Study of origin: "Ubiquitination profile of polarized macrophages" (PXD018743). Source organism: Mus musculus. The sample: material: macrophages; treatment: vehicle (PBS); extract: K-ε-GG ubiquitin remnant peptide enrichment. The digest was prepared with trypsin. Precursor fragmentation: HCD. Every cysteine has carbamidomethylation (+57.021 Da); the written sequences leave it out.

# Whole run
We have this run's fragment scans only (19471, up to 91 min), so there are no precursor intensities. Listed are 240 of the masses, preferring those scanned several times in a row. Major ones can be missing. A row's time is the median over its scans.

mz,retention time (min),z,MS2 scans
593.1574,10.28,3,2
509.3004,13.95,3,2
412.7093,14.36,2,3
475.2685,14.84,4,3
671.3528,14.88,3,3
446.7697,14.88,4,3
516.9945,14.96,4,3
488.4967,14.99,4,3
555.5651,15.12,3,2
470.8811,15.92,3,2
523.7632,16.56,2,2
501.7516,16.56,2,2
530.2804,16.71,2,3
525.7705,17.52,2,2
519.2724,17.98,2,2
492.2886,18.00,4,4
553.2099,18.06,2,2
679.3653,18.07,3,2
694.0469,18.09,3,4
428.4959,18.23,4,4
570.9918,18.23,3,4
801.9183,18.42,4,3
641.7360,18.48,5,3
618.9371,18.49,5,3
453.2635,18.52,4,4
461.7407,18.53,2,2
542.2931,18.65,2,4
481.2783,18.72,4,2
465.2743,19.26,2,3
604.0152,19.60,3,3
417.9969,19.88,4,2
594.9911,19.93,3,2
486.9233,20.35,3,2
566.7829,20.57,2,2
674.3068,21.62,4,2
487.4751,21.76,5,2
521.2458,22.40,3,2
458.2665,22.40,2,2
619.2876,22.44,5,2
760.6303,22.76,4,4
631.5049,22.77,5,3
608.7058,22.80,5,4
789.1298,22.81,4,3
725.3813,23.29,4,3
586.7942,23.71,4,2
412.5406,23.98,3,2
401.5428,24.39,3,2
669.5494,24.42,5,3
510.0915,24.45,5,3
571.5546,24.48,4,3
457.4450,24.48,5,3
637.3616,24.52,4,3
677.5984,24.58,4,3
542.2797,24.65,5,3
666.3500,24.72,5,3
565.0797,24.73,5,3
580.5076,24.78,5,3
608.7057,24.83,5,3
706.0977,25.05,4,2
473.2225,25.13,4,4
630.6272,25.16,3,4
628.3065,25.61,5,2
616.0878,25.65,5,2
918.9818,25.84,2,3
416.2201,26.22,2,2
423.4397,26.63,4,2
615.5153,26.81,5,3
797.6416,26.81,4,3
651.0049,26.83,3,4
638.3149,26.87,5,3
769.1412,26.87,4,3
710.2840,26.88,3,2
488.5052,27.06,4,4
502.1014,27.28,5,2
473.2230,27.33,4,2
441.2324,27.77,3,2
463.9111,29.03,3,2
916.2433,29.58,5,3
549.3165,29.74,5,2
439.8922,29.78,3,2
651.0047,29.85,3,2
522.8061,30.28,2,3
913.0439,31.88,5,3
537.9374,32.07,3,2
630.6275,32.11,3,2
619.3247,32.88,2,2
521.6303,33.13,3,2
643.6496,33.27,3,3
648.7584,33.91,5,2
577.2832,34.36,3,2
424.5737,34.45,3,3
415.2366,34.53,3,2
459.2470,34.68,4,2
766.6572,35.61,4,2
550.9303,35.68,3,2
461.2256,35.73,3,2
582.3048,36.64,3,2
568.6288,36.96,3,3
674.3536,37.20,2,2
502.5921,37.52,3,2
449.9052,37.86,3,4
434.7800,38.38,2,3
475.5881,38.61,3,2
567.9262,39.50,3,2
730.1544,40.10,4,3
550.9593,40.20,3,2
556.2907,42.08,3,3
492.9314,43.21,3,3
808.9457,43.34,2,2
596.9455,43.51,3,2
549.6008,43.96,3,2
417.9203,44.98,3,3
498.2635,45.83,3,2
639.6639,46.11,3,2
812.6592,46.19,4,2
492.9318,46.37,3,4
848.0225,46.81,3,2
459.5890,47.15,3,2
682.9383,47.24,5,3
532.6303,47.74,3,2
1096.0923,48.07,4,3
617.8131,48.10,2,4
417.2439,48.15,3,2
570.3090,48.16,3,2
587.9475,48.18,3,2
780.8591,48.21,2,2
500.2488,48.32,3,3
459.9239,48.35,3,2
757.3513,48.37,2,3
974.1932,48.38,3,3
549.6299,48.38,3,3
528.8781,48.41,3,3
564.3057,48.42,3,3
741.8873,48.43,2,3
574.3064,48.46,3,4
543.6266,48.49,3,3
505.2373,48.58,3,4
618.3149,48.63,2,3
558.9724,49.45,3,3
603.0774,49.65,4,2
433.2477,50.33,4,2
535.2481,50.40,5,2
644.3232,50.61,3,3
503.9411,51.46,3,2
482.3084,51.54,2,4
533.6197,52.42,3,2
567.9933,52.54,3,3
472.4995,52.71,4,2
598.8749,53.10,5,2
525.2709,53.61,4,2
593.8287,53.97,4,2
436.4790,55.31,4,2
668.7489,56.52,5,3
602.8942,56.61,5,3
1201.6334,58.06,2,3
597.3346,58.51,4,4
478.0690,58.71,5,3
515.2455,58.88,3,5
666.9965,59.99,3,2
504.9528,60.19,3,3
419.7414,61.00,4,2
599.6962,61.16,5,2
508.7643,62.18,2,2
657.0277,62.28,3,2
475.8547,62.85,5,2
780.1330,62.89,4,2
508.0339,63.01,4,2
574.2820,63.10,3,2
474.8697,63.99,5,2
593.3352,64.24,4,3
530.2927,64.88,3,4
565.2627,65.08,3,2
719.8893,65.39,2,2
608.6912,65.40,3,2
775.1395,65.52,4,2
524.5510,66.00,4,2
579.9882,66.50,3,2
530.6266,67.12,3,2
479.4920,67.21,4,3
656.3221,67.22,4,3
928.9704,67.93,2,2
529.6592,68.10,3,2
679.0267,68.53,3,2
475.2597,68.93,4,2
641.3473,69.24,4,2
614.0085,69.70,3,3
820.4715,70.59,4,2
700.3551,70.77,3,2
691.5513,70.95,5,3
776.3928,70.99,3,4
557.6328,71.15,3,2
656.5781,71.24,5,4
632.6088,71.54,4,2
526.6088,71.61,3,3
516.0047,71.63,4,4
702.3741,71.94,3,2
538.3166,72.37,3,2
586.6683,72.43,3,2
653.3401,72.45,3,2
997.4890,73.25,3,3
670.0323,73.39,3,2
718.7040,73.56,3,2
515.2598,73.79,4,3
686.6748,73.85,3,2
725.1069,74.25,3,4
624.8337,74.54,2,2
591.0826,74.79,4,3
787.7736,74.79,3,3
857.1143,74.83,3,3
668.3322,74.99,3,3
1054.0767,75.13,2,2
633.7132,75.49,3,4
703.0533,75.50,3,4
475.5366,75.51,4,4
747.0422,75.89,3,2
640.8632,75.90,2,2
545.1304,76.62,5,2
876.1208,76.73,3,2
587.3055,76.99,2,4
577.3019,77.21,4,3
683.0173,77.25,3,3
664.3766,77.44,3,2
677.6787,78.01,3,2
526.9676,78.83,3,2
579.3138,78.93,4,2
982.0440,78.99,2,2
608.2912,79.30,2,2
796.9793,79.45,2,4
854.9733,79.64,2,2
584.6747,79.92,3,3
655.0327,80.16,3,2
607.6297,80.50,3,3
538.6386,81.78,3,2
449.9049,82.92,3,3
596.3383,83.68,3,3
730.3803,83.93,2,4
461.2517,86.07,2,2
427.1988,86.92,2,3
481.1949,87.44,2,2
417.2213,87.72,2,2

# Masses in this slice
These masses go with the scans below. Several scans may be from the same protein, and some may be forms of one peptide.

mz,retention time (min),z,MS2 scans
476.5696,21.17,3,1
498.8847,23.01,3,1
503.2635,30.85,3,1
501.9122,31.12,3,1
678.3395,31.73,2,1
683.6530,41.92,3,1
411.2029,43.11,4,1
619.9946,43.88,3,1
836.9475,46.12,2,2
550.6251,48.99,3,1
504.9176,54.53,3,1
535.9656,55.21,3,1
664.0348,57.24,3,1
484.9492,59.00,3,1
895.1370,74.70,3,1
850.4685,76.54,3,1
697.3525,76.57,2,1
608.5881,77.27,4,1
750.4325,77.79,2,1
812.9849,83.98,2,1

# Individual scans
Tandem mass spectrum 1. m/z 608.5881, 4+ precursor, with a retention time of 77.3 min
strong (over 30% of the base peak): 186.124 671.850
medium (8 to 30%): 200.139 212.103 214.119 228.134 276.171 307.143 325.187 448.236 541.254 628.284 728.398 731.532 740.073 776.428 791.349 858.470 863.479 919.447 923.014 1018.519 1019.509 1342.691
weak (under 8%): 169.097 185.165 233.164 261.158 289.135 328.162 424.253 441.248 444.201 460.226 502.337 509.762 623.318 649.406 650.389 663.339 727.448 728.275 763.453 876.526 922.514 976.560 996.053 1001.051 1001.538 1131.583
Explained peaks: 307.143 [y2 +CK]; 444.201 [y3 +H]; 541.254 [y4 +P]; 628.284 [y5 +S]; 791.349 [y6 +Y]; 919.447 [y7 +K]; 460.226 [y7²⁺]; 1018.519 [y8 +V]; 509.762 [y8²⁺]; 1131.583 [y9 +I]; 623.318 [y10²⁺ +N]; 1342.691 [y11 +P]; 671.850 [y11²⁺]; 448.236 [y11³⁺]; 728.398 [y12²⁺ +I]; 858.470 [y14²⁺ +FI]; 922.514 [y15²⁺ +K]; 996.053 [y16²⁺ +F]; 740.073 [y18³⁺ +NI]; 214.119 [b2 +NV]; 328.162 [b3 +N]; 441.248 [b4 +I]; 863.479 [b7 +FKF]; 976.560 [b8 +I]; 289.135 [y2-H2O]; 663.339 [y11-NH3²⁺]; 776.428 [y13-NH3²⁺]; 186.124 [a2]; 200.139 [internal-NI-CO]; 212.103 [internal-PN]; 228.134 [internal-NI]; 233.164 [internal-IF-CO]; 261.158 [internal-IF]; 276.171 [internal-FK]; 325.187 [internal-IPN]; 424.253 [internal-PNIV]; 502.337 [internal-KFII]; 923.014 [y15²⁺ 13C]
Proposed peptide: NVNIFKFIIPNIVKYSPHCK - almost certain, 99%
From: L-lactate dehydrogenase A chain (Ldha, P06151)

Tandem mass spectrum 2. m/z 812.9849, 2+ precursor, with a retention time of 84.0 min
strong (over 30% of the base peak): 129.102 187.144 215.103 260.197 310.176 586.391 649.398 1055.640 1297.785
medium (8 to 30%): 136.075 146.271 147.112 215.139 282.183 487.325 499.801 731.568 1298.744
Explained peaks: 147.112 [y1 +K]; 260.197 [y2 +L]; 487.325 [y4 +NL]; 586.391 [y5 +V]; 1055.640 [y9]; 1297.785 [y10 +K(+114.04)]; 649.398 [y10²⁺]; 215.103 [b2 +(+42.01)-AT]; 129.102 [y1-H2O]; 310.176 [b3-H2O]; 187.144 [internal-TL-CO]; 215.139 [internal-TL]
Proposed peptide: (+42.01)-ATLK(+114.04)DQLIVNLLK - almost certain, 99%
From: L-lactate dehydrogenase A chain (Ldha, P06151)

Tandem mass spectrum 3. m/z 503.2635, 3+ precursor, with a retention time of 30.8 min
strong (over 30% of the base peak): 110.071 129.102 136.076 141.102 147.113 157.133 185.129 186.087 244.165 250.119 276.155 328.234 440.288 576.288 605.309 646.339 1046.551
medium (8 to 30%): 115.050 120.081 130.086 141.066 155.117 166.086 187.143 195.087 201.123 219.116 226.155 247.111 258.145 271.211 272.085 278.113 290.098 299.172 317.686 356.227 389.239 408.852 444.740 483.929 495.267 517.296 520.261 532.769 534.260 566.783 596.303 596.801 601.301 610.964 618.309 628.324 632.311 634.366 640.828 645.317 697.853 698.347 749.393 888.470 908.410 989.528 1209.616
Explained peaks: 147.113 [y1 +K]; 276.155 [y2 +E]; 1209.616 [y10]; 605.309 [y10²⁺]; 697.853 [y12²⁺ +AN]; 185.129 [b2 +IA]; 299.172 [b3 +N]; 129.102 [y1-H2O]; 130.086 [y1-NH3]; 258.145 [y2-H2O]; 596.303 [y10-H2O²⁺]; 596.801 [y10-NH3²⁺]; 157.133 [a2]
Proposed peptide: IANEKKSMQTTEK - more likely than not, 65%; alternatively other - less likely, 35%
From: Small EDRK-rich factor 1 (Serf1, O88892), if the peptide is right

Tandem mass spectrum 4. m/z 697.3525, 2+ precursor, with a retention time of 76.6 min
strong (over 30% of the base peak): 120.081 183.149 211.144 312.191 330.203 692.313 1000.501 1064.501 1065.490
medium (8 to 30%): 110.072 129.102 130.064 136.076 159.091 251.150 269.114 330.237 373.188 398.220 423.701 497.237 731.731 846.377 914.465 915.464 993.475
Explained peaks: none made
Proposed peptide: no confident match

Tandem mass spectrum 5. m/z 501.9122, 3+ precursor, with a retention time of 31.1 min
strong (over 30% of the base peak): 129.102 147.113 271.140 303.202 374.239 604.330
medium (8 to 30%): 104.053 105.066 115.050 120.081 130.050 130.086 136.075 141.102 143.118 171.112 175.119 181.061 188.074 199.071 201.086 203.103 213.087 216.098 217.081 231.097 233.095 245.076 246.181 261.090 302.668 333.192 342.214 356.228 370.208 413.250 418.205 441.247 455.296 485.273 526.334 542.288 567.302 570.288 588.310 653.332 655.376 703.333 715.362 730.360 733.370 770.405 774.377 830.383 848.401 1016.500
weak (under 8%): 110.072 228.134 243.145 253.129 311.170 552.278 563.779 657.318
Explained peaks: 175.119 [y1 +R]; 418.205 [y3 +QD]; 588.310 [y5 +GI]; 703.333 [y6 +D]; 774.377 [y7 +A]; 1016.500 [y8 +K(+114.04)]; 261.090 [b2 +ME]; 730.360 [b5 +VQK(+114.04)]; 563.779 [y9-H2O²⁺]; 233.095 [a2]; 104.053 [immonium M]
Proposed peptide: MEVQK(+114.04)ADGIQDR - almost certain, 99%
From: Sorting nexin-18 (Snx18, Q91ZR2)

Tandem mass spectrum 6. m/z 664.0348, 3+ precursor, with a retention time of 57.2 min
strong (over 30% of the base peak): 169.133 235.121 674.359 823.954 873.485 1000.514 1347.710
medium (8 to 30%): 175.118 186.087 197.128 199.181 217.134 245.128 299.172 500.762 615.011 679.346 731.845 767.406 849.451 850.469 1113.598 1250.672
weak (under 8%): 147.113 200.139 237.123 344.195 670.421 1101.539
Explained peaks: 175.118 [y1 +R]; 1000.514 [y8]; 500.762 [y8²⁺]; 1113.598 [y9 +L]; 1347.710 [y11 +PH]; 674.359 [y11²⁺]; 767.406 [y13²⁺ +SV]; 823.954 [y14²⁺ +I]; 873.485 [y15²⁺ +V]; 615.011 [y16³⁺ +P]; 245.128 [b2 +FP]; 344.195 [b3 +V]; 217.134 [a2]; 169.133 [internal-PV-CO]; 197.128 [internal-PV]; 235.121 [internal-PH]
Proposed peptide: FPVISVPHLPEK(+114.04)QATGR - almost certain, 99%
From: Sorting nexin-18 (Snx18, Q91ZR2)

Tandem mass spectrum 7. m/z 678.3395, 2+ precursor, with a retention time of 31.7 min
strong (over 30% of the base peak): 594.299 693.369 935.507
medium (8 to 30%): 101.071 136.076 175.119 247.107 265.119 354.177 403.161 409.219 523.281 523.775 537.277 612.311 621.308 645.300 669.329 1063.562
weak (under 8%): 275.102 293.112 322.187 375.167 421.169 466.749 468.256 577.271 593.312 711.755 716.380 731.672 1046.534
Explained peaks: 175.119 [y1 +R]; 322.187 [y2 +F]; 409.219 [y3 +S]; 537.277 [y4 +Q]; 594.299 [y5 +G]; 693.369 [y6 +V]; 935.507 [y7 +K(+114.04)]; 468.256 [y7²⁺]; 1063.562 [y8 +Q]; 293.112 [b2 +EY]; 421.169 [b3 +Q]; 577.271 [y5-NH3]; 1046.534 [y8-NH3]; 523.281 [y8-H2O²⁺]; 523.775 [y8-NH3²⁺]; 275.102 [b2-H2O]; 403.161 [b3-H2O]; 645.300 [b4-H2O]; 265.119 [a2]; 669.329 [parent-H2O²⁺]; 101.071 [immonium Q]; 136.076 [immonium Y]
Proposed peptide: EYQK(+114.04)VGQSFR - almost certain, 99%
From: Sorting nexin-18 (Snx18, Q91ZR2)

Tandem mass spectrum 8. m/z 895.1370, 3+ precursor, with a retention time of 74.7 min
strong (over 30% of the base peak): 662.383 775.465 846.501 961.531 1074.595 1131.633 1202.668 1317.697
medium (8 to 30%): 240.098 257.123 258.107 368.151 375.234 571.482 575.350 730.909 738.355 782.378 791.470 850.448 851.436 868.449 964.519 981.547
Explained peaks: 375.234 [y3 +ISR]; 575.350 [y5 +SI]; 662.383 [y6 +S]; 775.465 [y7 +L]; 846.501 [y8 +A]; 961.531 [y9 +D]; 1131.633 [y11 +GL]; 1202.668 [y12 +A]; 1317.697 [y13 +D]; 257.123 [b2 +QQ]; 981.547 [b7]; 240.098 [b2-NH3]; 368.151 [b3-NH3]; 738.355 [b5-NH3]; 850.448 [b6-H2O]; 851.436 [b6-NH3]; 964.519 [b7-NH3]; 258.107 [internal-QE]
Proposed peptide: QQQQK(+114.04)IIQEQDAGLDALSSIISR - almost certain, 99%
From: Syntaxin-8 (Stx8, O88983)

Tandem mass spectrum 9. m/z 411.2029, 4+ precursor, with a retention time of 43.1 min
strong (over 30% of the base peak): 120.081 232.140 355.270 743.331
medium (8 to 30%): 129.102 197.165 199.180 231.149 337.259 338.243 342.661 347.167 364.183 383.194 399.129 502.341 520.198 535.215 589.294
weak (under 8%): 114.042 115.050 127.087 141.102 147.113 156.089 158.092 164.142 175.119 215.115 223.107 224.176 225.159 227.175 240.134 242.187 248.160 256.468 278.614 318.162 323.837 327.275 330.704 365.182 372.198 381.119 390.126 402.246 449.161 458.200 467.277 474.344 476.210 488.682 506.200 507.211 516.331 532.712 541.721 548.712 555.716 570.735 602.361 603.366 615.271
Explained peaks: none made
Proposed peptide: no confident match

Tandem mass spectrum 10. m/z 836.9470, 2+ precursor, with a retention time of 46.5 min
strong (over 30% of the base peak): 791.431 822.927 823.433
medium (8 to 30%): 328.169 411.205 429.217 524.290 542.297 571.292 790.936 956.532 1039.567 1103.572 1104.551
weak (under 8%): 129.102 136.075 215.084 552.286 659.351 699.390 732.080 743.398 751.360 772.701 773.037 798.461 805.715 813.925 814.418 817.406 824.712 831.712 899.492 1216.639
Explained peaks: none made
Proposed peptide: no peptide assigned

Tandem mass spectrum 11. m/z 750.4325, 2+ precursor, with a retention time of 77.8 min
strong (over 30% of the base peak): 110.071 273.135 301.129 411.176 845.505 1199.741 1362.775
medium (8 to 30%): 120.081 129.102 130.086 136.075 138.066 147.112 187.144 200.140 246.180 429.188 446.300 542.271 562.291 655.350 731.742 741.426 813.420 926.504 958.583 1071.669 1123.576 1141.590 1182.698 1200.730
Explained peaks: 147.112 [y1 +K]; 246.180 [y2 +V]; 446.300 [y4 +SL]; 845.505 [y8]; 958.583 [y9 +L]; 1071.669 [y10 +L]; 1199.741 [y11 +Q]; 1362.775 [y12 +Y]; 301.129 [b2 +HY]; 429.188 [b3 +Q]; 542.271 [b4 +L]; 655.350 [b5 +L]; 813.420 [b7 +SA]; 926.504 [b8 +L]; 1141.590 [b10 +QS]; 129.102 [y1-H2O]; 130.086 [y1-NH3]; 1182.698 [y11-NH3]; 411.176 [b3-H2O]; 1123.576 [b10-H2O]; 562.291 [b10-H2O²⁺]; 273.135 [a2]; 741.426 [parent-H2O²⁺]; 110.071 [immonium H]; 136.075 [immonium Y]
Proposed peptide: HYQLLSALQSLVK - almost certain, 99%
From: Protein DGCR6 (Dgcr6, O35347)

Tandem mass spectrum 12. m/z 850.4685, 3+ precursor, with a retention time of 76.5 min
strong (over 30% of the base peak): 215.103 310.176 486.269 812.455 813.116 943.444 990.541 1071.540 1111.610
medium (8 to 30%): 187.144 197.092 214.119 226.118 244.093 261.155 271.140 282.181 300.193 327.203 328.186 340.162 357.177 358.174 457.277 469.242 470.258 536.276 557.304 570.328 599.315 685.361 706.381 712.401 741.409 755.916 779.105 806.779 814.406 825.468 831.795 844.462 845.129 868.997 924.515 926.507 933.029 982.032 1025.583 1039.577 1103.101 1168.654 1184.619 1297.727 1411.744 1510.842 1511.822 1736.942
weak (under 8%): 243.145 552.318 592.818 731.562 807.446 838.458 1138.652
Compared with scan 2, this peptide measures about 924.43 Da heavier. Recurring here: that scan's b2. Shifted by that mass, divided by the ion's charge: scan 2's y1 to 1071.540 (y9 here), y2 to 1184.619 (y10 here), y4 to 1411.744 (y12 here), y5 to 1510.842 (y13 here), y10²⁺ to 1111.610 (y18²⁺ here).
Explained peaks: 261.155 [y2 +NK]; 486.269 [y4 +PQ]; 557.304 [y5 +A]; 814.406 [y7 +EQ]; 943.444 [y8 +E]; 1071.540 [y9 +K]; 536.276 [y9²⁺]; 1184.619 [y10 +L]; 592.818 [y10²⁺]; 1297.727 [y11 +L]; 1411.744 [y12 +N]; 706.381 [y12²⁺]; 1510.842 [y13 +V]; 755.916 [y13²⁺]; 812.455 [y14²⁺ +I]; 868.997 [y15²⁺ +L]; 990.541 [y17²⁺ +DQ]; 1111.610 [y18²⁺ +K(+114.04)]; 741.409 [y18³⁺]; 779.105 [y19³⁺ +L]; 215.103 [b2 +(+42.01)-AT]; 328.186 [b3 +L]; 570.328 [b4 +K(+114.04)]; 685.361 [b5 +D]; 926.507 [b7 +QL]; 1039.577 [b8 +I]; 1138.652 [b9 +V]; 933.029 [b15²⁺]; 243.145 [y2-H2O]; 469.242 [y4-NH3]; 982.032 [y17-NH3²⁺]; 1103.101 [y18-NH3²⁺]; 197.092 [b2-H2O]; 310.176 [b3-H2O]; 552.318 [b4-H2O]; 924.515 [b15-NH3²⁺]; 300.193 [a3]; 844.462 [parent-H2O³⁺]; 214.119 [internal-VN]; 226.118 [internal-PQ]; 244.093 [internal-DQ]; 327.203 [internal-IVN]; 340.162 [internal-PQN]; 357.177 [internal-DQL]; 358.174 [internal-K(+114.04)D]; 457.277 [internal-TLK(+114.04)]; 470.258 [internal-DQLI]; 599.315 [internal-LK(+114.04)DQ]
Proposed peptide: (+42.01)-ATLK(+114.04)DQLIVNLLKEEQAPQNK - almost certain, 99%
From: L-lactate dehydrogenase A chain (Ldha, P06151)

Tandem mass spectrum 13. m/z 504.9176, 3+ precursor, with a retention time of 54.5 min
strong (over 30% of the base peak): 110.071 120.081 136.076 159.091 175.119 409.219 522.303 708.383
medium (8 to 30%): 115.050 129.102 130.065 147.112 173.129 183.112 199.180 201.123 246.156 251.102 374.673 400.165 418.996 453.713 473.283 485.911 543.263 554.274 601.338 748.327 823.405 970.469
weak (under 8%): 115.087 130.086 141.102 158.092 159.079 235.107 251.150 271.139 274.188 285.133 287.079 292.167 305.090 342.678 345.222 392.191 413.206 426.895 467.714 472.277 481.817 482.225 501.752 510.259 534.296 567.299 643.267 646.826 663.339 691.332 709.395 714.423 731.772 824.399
Explained peaks: 175.119 [y1 +R]; 246.156 [y2 +A]; 409.219 [y3 +Y]; 522.303 [y4 +L]; 708.383 [y5 +W]; 823.405 [y6 +D]; 970.469 [y7 +F]; 554.274 [y8²⁺ +H]; 543.263 [b3 +YK(+114.04)H]; 158.092 [y1-NH3]; 392.191 [y3-NH3]; 235.107 [internal-YA]; 285.133 [internal-HF]; 110.071 [immonium H]; 120.081 [immonium F]; 136.076 [immonium Y]; 159.091 [immonium W]
Proposed peptide: YK(+114.04)HFDWLYAR - almost certain, 99%
From: Sorting nexin-18 (Snx18, Q91ZR2)

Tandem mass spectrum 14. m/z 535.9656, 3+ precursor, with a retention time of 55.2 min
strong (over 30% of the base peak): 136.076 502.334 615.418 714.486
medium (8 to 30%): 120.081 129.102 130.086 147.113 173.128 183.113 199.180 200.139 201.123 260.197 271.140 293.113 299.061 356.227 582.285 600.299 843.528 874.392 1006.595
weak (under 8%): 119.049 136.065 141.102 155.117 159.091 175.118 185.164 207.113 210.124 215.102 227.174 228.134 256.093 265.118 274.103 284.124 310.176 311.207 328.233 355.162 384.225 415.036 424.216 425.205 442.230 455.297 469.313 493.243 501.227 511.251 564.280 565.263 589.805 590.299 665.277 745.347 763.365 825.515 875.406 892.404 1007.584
Explained peaks: 147.113 [y1 +K]; 260.197 [y2 +L]; 502.334 [y3 +K(+114.04)]; 615.418 [y4 +I]; 714.486 [y5 +V]; 843.528 [y6 +E]; 1006.595 [y7 +Y]; 228.134 [b2 +QV]; 442.230 [b4 +VD]; 600.299 [b6 +SA]; 763.365 [b7 +Y]; 892.404 [b8 +E]; 129.102 [y1-H2O]; 130.086 [y1-NH3]; 825.515 [y6-H2O]; 210.124 [b2-H2O]; 310.176 [b3-NH3]; 424.216 [b4-H2O]; 425.205 [b4-NH3]; 511.251 [b5-H2O]; 582.285 [b6-H2O]; 745.347 [b7-H2O]; 874.392 [b8-H2O]; 200.139 [a2]; 215.102 [internal-VD]; 256.093 [internal-DSA-H2O]; 265.118 [internal-YE-CO]; 274.103 [internal-DSA]; 293.113 [internal-YE]; 328.233 [internal-IK(+114.04)-CO]; 356.227 [internal-IK(+114.04)]; 455.297 [internal-VIK(+114.04)]; 469.313 [internal-IK(+114.04)L]; 136.076 [immonium Y]
Proposed peptide: QVVDSAYEVIK(+114.04)LK - almost certain, 99%
From: L-lactate dehydrogenase A chain (Ldha, P06151)

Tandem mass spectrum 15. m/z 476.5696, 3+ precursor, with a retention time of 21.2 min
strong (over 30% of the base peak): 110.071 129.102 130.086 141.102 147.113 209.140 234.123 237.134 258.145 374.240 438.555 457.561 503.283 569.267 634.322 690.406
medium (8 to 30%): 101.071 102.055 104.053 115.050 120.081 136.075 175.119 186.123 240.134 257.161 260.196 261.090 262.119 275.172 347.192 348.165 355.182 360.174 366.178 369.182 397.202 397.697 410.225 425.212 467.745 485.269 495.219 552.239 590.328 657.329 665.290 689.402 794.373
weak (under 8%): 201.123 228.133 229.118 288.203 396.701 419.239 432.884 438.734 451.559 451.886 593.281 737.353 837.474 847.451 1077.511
Explained peaks: 147.113 [y1 +K]; 275.172 [y2 +Q]; 374.240 [y3 +V]; 503.283 [y4 +E]; 634.322 [y5 +M]; 438.734 [y6²⁺ +K(+114.04)]; 237.134 [b2 +HV]; 366.178 [b3 +E]; 495.219 [b4 +E]; 552.239 [b5 +G]; 794.373 [b6 +K(+114.04)]; 397.697 [b6²⁺]; 129.102 [y1-H2O]; 130.086 [y1-NH3]; 257.161 [y2-H2O]; 258.145 [y2-NH3]; 485.269 [y4-H2O]; 348.165 [b3-H2O]; 209.140 [a2]; 201.123 [internal-VE-CO]; 228.133 [internal-VQ]; 229.118 [internal-VE]; 261.090 [internal-ME]; 101.071 [immonium Q]; 102.055 [immonium E]; 104.053 [immonium M]; 110.071 [immonium H]
Proposed peptide: HVEEGK(+114.04)MEVQK - almost certain, 99%
From: Sorting nexin-18 (Snx18, Q91ZR2)

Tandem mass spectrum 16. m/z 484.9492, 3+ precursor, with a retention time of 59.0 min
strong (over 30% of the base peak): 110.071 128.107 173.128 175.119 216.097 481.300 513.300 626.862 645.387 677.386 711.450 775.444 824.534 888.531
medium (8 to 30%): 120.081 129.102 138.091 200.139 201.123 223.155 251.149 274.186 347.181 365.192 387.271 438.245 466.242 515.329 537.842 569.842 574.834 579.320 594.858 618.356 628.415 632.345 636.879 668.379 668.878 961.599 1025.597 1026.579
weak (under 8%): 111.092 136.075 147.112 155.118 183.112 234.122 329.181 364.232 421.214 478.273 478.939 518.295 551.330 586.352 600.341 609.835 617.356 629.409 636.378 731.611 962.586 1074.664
Explained peaks: 175.119 [y1 +R]; 274.186 [y2 +V]; 387.271 [y3 +L]; 515.329 [y4 +Q]; 628.415 [y5 +L]; 775.444 [y6 +M(+15.99)]; 888.531 [y7 +L]; 1025.597 [y8 +H]; 513.300 [y8²⁺]; 569.842 [y9²⁺ +L]; 626.862 [y10²⁺ +N]; 677.386 [y11²⁺ +T]; 201.123 [b2 +VT]; 711.450 [y6-CH4SO]; 824.534 [y7-CH4SO]; 961.599 [y8-CH4SO]; 481.300 [y8-CH4SO²⁺]; 537.842 [y9-CH4SO²⁺]; 618.356 [y10-NH3²⁺]; 645.387 [y11-CH4SO²⁺]; 668.379 [y11-H2O²⁺]; 668.878 [y11-NH3²⁺]; 183.112 [b2-H2O]; 173.128 [a2]; 216.097 [internal-TN]; 223.155 [internal-LH-CO]; 251.149 [internal-LH]; 329.181 [internal-TNL]; 364.232 [internal-LHL]; 365.192 [internal-NLH]; 466.242 [internal-TNLH]; 478.273 [internal-NLHL]; 110.071 [immonium H]
Proposed peptide: VTNLHLM(+15.99)LQLVR - almost certain, 99%
From: General vesicular transport factor p115 (Uso1, Q9Z1Z0)

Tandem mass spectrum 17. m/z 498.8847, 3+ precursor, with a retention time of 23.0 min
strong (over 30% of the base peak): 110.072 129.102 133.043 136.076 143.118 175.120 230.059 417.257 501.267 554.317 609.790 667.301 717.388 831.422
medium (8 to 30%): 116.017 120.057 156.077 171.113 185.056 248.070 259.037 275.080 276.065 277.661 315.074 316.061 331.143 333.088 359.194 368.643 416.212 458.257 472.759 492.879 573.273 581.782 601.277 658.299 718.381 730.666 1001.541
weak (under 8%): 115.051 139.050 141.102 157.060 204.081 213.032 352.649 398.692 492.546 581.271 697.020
Explained peaks: 175.120 [y1 +R]; 417.257 [y2 +K(+114.04)]; 554.317 [y3 +H]; 277.661 [y3²⁺]; 717.388 [y4 +Y]; 359.194 [y4²⁺]; 831.422 [y5 +N]; 416.212 [y5²⁺]; 472.759 [y6²⁺ +L]; 1001.541 [y7 +G]; 501.267 [y7²⁺]; 609.790 [y9²⁺ +GC]; 667.301 [y10²⁺ +D]; 276.065 [b2 +CD]; 333.088 [b3 +G]; 601.277 [y9-NH3²⁺]; 658.299 [y10-H2O²⁺]; 315.074 [b3-H2O]; 133.043 [a1]; 248.070 [a2]; 492.546 [parent-H2O³⁺]; 492.879 [parent-NH3³⁺]; 143.118 [internal-GL-CO]; 171.113 [internal-GL]; 275.080 [internal-GCG]; 331.143 [internal-CGL]; 110.072 [immonium H]; 136.076 [immonium Y]
Proposed peptide: CDGCGLNYHK(+114.04)R with an M+1 precursor - almost certain, 99%
From: Serine/threonine-protein kinase D2 (Prkd2, Q8BZ03)

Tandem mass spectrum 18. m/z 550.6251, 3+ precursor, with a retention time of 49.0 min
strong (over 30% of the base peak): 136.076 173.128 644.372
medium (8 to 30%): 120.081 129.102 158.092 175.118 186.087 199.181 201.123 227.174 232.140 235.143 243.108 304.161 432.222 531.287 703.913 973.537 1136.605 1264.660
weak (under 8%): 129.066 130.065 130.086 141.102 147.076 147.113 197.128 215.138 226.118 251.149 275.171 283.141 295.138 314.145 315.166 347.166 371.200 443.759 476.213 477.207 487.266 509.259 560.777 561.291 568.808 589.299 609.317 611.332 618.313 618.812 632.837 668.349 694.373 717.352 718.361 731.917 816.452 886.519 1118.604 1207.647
Explained peaks: 175.118 [y1 +R]; 304.161 [y2 +E]; 432.222 [y3 +Q]; 531.287 [y4 +V]; 644.372 [y5 +L]; 886.519 [y6 +K(+114.04)]; 443.759 [y6²⁺]; 973.537 [y7 +S]; 1136.605 [y8 +Y]; 568.808 [y8²⁺]; 1207.647 [y9 +A]; 1264.660 [y10 +G]; 632.837 [y10²⁺]; 668.349 [y11²⁺ +A]; 201.123 [b2 +SL]; 315.166 [b3 +N]; 158.092 [y1-NH3]; 1118.604 [y8-H2O]; 173.128 [a2]; 129.066 [internal-AG]; 186.087 [internal-NA]; 243.108 [internal-NAG]; 314.145 [internal-NAGA]; 136.076 [immonium Y]
Proposed peptide: SLNAGAYSK(+114.04)LVQER - almost certain, 99%
From: Palmitoyl-protein thioesterase 1 (Ppt1, O88531)

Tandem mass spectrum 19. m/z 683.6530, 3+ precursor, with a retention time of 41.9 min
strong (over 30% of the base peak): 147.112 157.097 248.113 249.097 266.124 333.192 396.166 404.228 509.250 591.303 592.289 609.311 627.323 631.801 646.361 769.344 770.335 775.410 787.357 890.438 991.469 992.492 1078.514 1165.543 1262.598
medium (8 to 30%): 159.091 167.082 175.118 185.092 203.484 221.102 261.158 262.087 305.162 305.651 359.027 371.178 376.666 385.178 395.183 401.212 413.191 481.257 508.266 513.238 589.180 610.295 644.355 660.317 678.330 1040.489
Explained peaks: 147.112 [y1 +K]; 333.192 [y2 +W]; 404.228 [y3 +A]; 646.361 [y4 +K(+114.04)]; 775.410 [y5 +E]; 890.438 [y6 +D]; 1078.514 [y8 +ST]; 1165.543 [y9 +S]; 1262.598 [y10 +P]; 631.801 [y10²⁺]; 266.124 [b2 +QH]; 413.191 [b3 +F]; 627.323 [b5 +LT]; 787.357 [b6 +C]; 248.113 [b2-H2O]; 249.097 [b2-NH3]; 395.183 [b3-H2O]; 396.166 [b3-NH3]; 508.266 [b4-H2O]; 509.250 [b4-NH3]; 609.311 [b5-H2O]; 610.295 [b5-NH3]; 305.162 [b5-H2O²⁺]; 305.651 [b5-NH3²⁺]; 769.344 [b6-H2O]; 770.335 [b6-NH3]; 385.178 [b6-H2O²⁺]; 157.097 [internal-PS-CO]; 167.082 [internal-PS-H2O]; 185.092 [internal-PS]; 261.158 [internal-FL]; 262.087 [internal-TC]; 159.091 [immonium W]
Proposed peptide: QHFLTCPSSTDEK(+114.04)AWK - almost certain, 99%
From: Sorting nexin-18 (Snx18, Q91ZR2)

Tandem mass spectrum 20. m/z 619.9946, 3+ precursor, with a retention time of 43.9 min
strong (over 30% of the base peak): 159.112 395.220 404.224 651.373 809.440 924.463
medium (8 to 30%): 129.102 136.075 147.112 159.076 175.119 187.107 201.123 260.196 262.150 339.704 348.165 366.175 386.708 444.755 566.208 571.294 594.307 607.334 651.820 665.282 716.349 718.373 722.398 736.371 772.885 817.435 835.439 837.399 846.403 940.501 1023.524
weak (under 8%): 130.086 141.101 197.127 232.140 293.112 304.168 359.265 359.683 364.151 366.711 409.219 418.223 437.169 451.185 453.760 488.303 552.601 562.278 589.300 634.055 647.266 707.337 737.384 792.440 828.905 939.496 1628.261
Explained peaks: 147.112 [y1 +K]; 260.196 [y2 +I]; 359.265 [y3 +V]; 488.303 [y4 +E]; 651.373 [y5 +Y]; 722.398 [y6 +A]; 809.440 [y7 +S]; 924.463 [y8 +D]; 1023.524 [y9 +V]; 366.175 [b3 +EVH]; 736.371 [b5 +K(+114.04)Q]; 835.439 [b6 +V]; 418.223 [b6²⁺]; 129.102 [y1-H2O]; 130.086 [y1-NH3]; 348.165 [b3-H2O]; 359.683 [b5-H2O²⁺]; 817.435 [b6-H2O]; 409.219 [b6-H2O²⁺]; 201.123 [a2]; 159.076 [internal-SA]; 293.112 [internal-YE]; 364.151 [internal-AYE]; 136.075 [immonium Y]
Proposed peptide: EVHK(+114.04)QVVDSAYEVIK - almost certain, 99%
From: L-lactate dehydrogenase A chain (Ldha, P06151)

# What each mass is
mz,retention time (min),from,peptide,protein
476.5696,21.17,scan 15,HVEEGK(+114.04)MEVQK,Snx18
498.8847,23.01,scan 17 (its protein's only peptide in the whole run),CDGCGLNYHK(+114.04)R with an M+1 precursor,Prkd2 (rests on one peptide)
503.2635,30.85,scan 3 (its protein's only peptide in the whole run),IANEKKSMQTTEK (uncertain),"Serf1, if the peptide is right (rests on one peptide)"
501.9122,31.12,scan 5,MEVQK(+114.04)ADGIQDR,Snx18
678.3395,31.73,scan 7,EYQK(+114.04)VGQSFR,Snx18
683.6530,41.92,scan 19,QHFLTCPSSTDEK(+114.04)AWK,Snx18
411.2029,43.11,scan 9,unassigned,-
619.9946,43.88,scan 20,EVHK(+114.04)QVVDSAYEVIK,Ldha
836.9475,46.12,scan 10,unassigned,-
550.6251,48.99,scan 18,SLNAGAYSK(+114.04)LVQER,Ppt1
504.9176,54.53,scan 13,YK(+114.04)HFDWLYAR,Snx18
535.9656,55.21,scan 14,QVVDSAYEVIK(+114.04)LK,Ldha
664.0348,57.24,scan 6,FPVISVPHLPEK(+114.04)QATGR,Snx18
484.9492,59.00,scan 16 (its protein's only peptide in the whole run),VTNLHLM(+15.99)LQLVR,Uso1 (rests on one peptide)
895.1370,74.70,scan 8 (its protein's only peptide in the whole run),QQQQK(+114.04)IIQEQDAGLDALSSIISR,Stx8 (rests on one peptide)
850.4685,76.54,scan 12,(+42.01)-ATLK(+114.04)DQLIVNLLKEEQAPQNK,Ldha
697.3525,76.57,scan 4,unassigned,-
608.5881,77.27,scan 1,NVNIFKFIIPNIVKYSPHCK,Ldha
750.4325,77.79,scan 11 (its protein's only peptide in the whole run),HYQLLSALQSLVK,Dgcr6 (rests on one peptide)
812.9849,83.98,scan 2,(+42.01)-ATLK(+114.04)DQLIVNLLK,Ldha

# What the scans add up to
- Scans 1, 2, 12, 14 and 20: 5 peptides of L-lactate dehydrogenase A chain (Ldha, P06151). These scans cover residues 2-22, 113-132 and 229-245 of its 332 residues.
- Scans 5, 6, 7, 13, 15 and 19: 6 peptides of Sorting nexin-18 (Snx18, Q91ZR2). These scans cover residues 303-312, 317-333, 366-381, 453-462 and 542-559 of its 614 residues.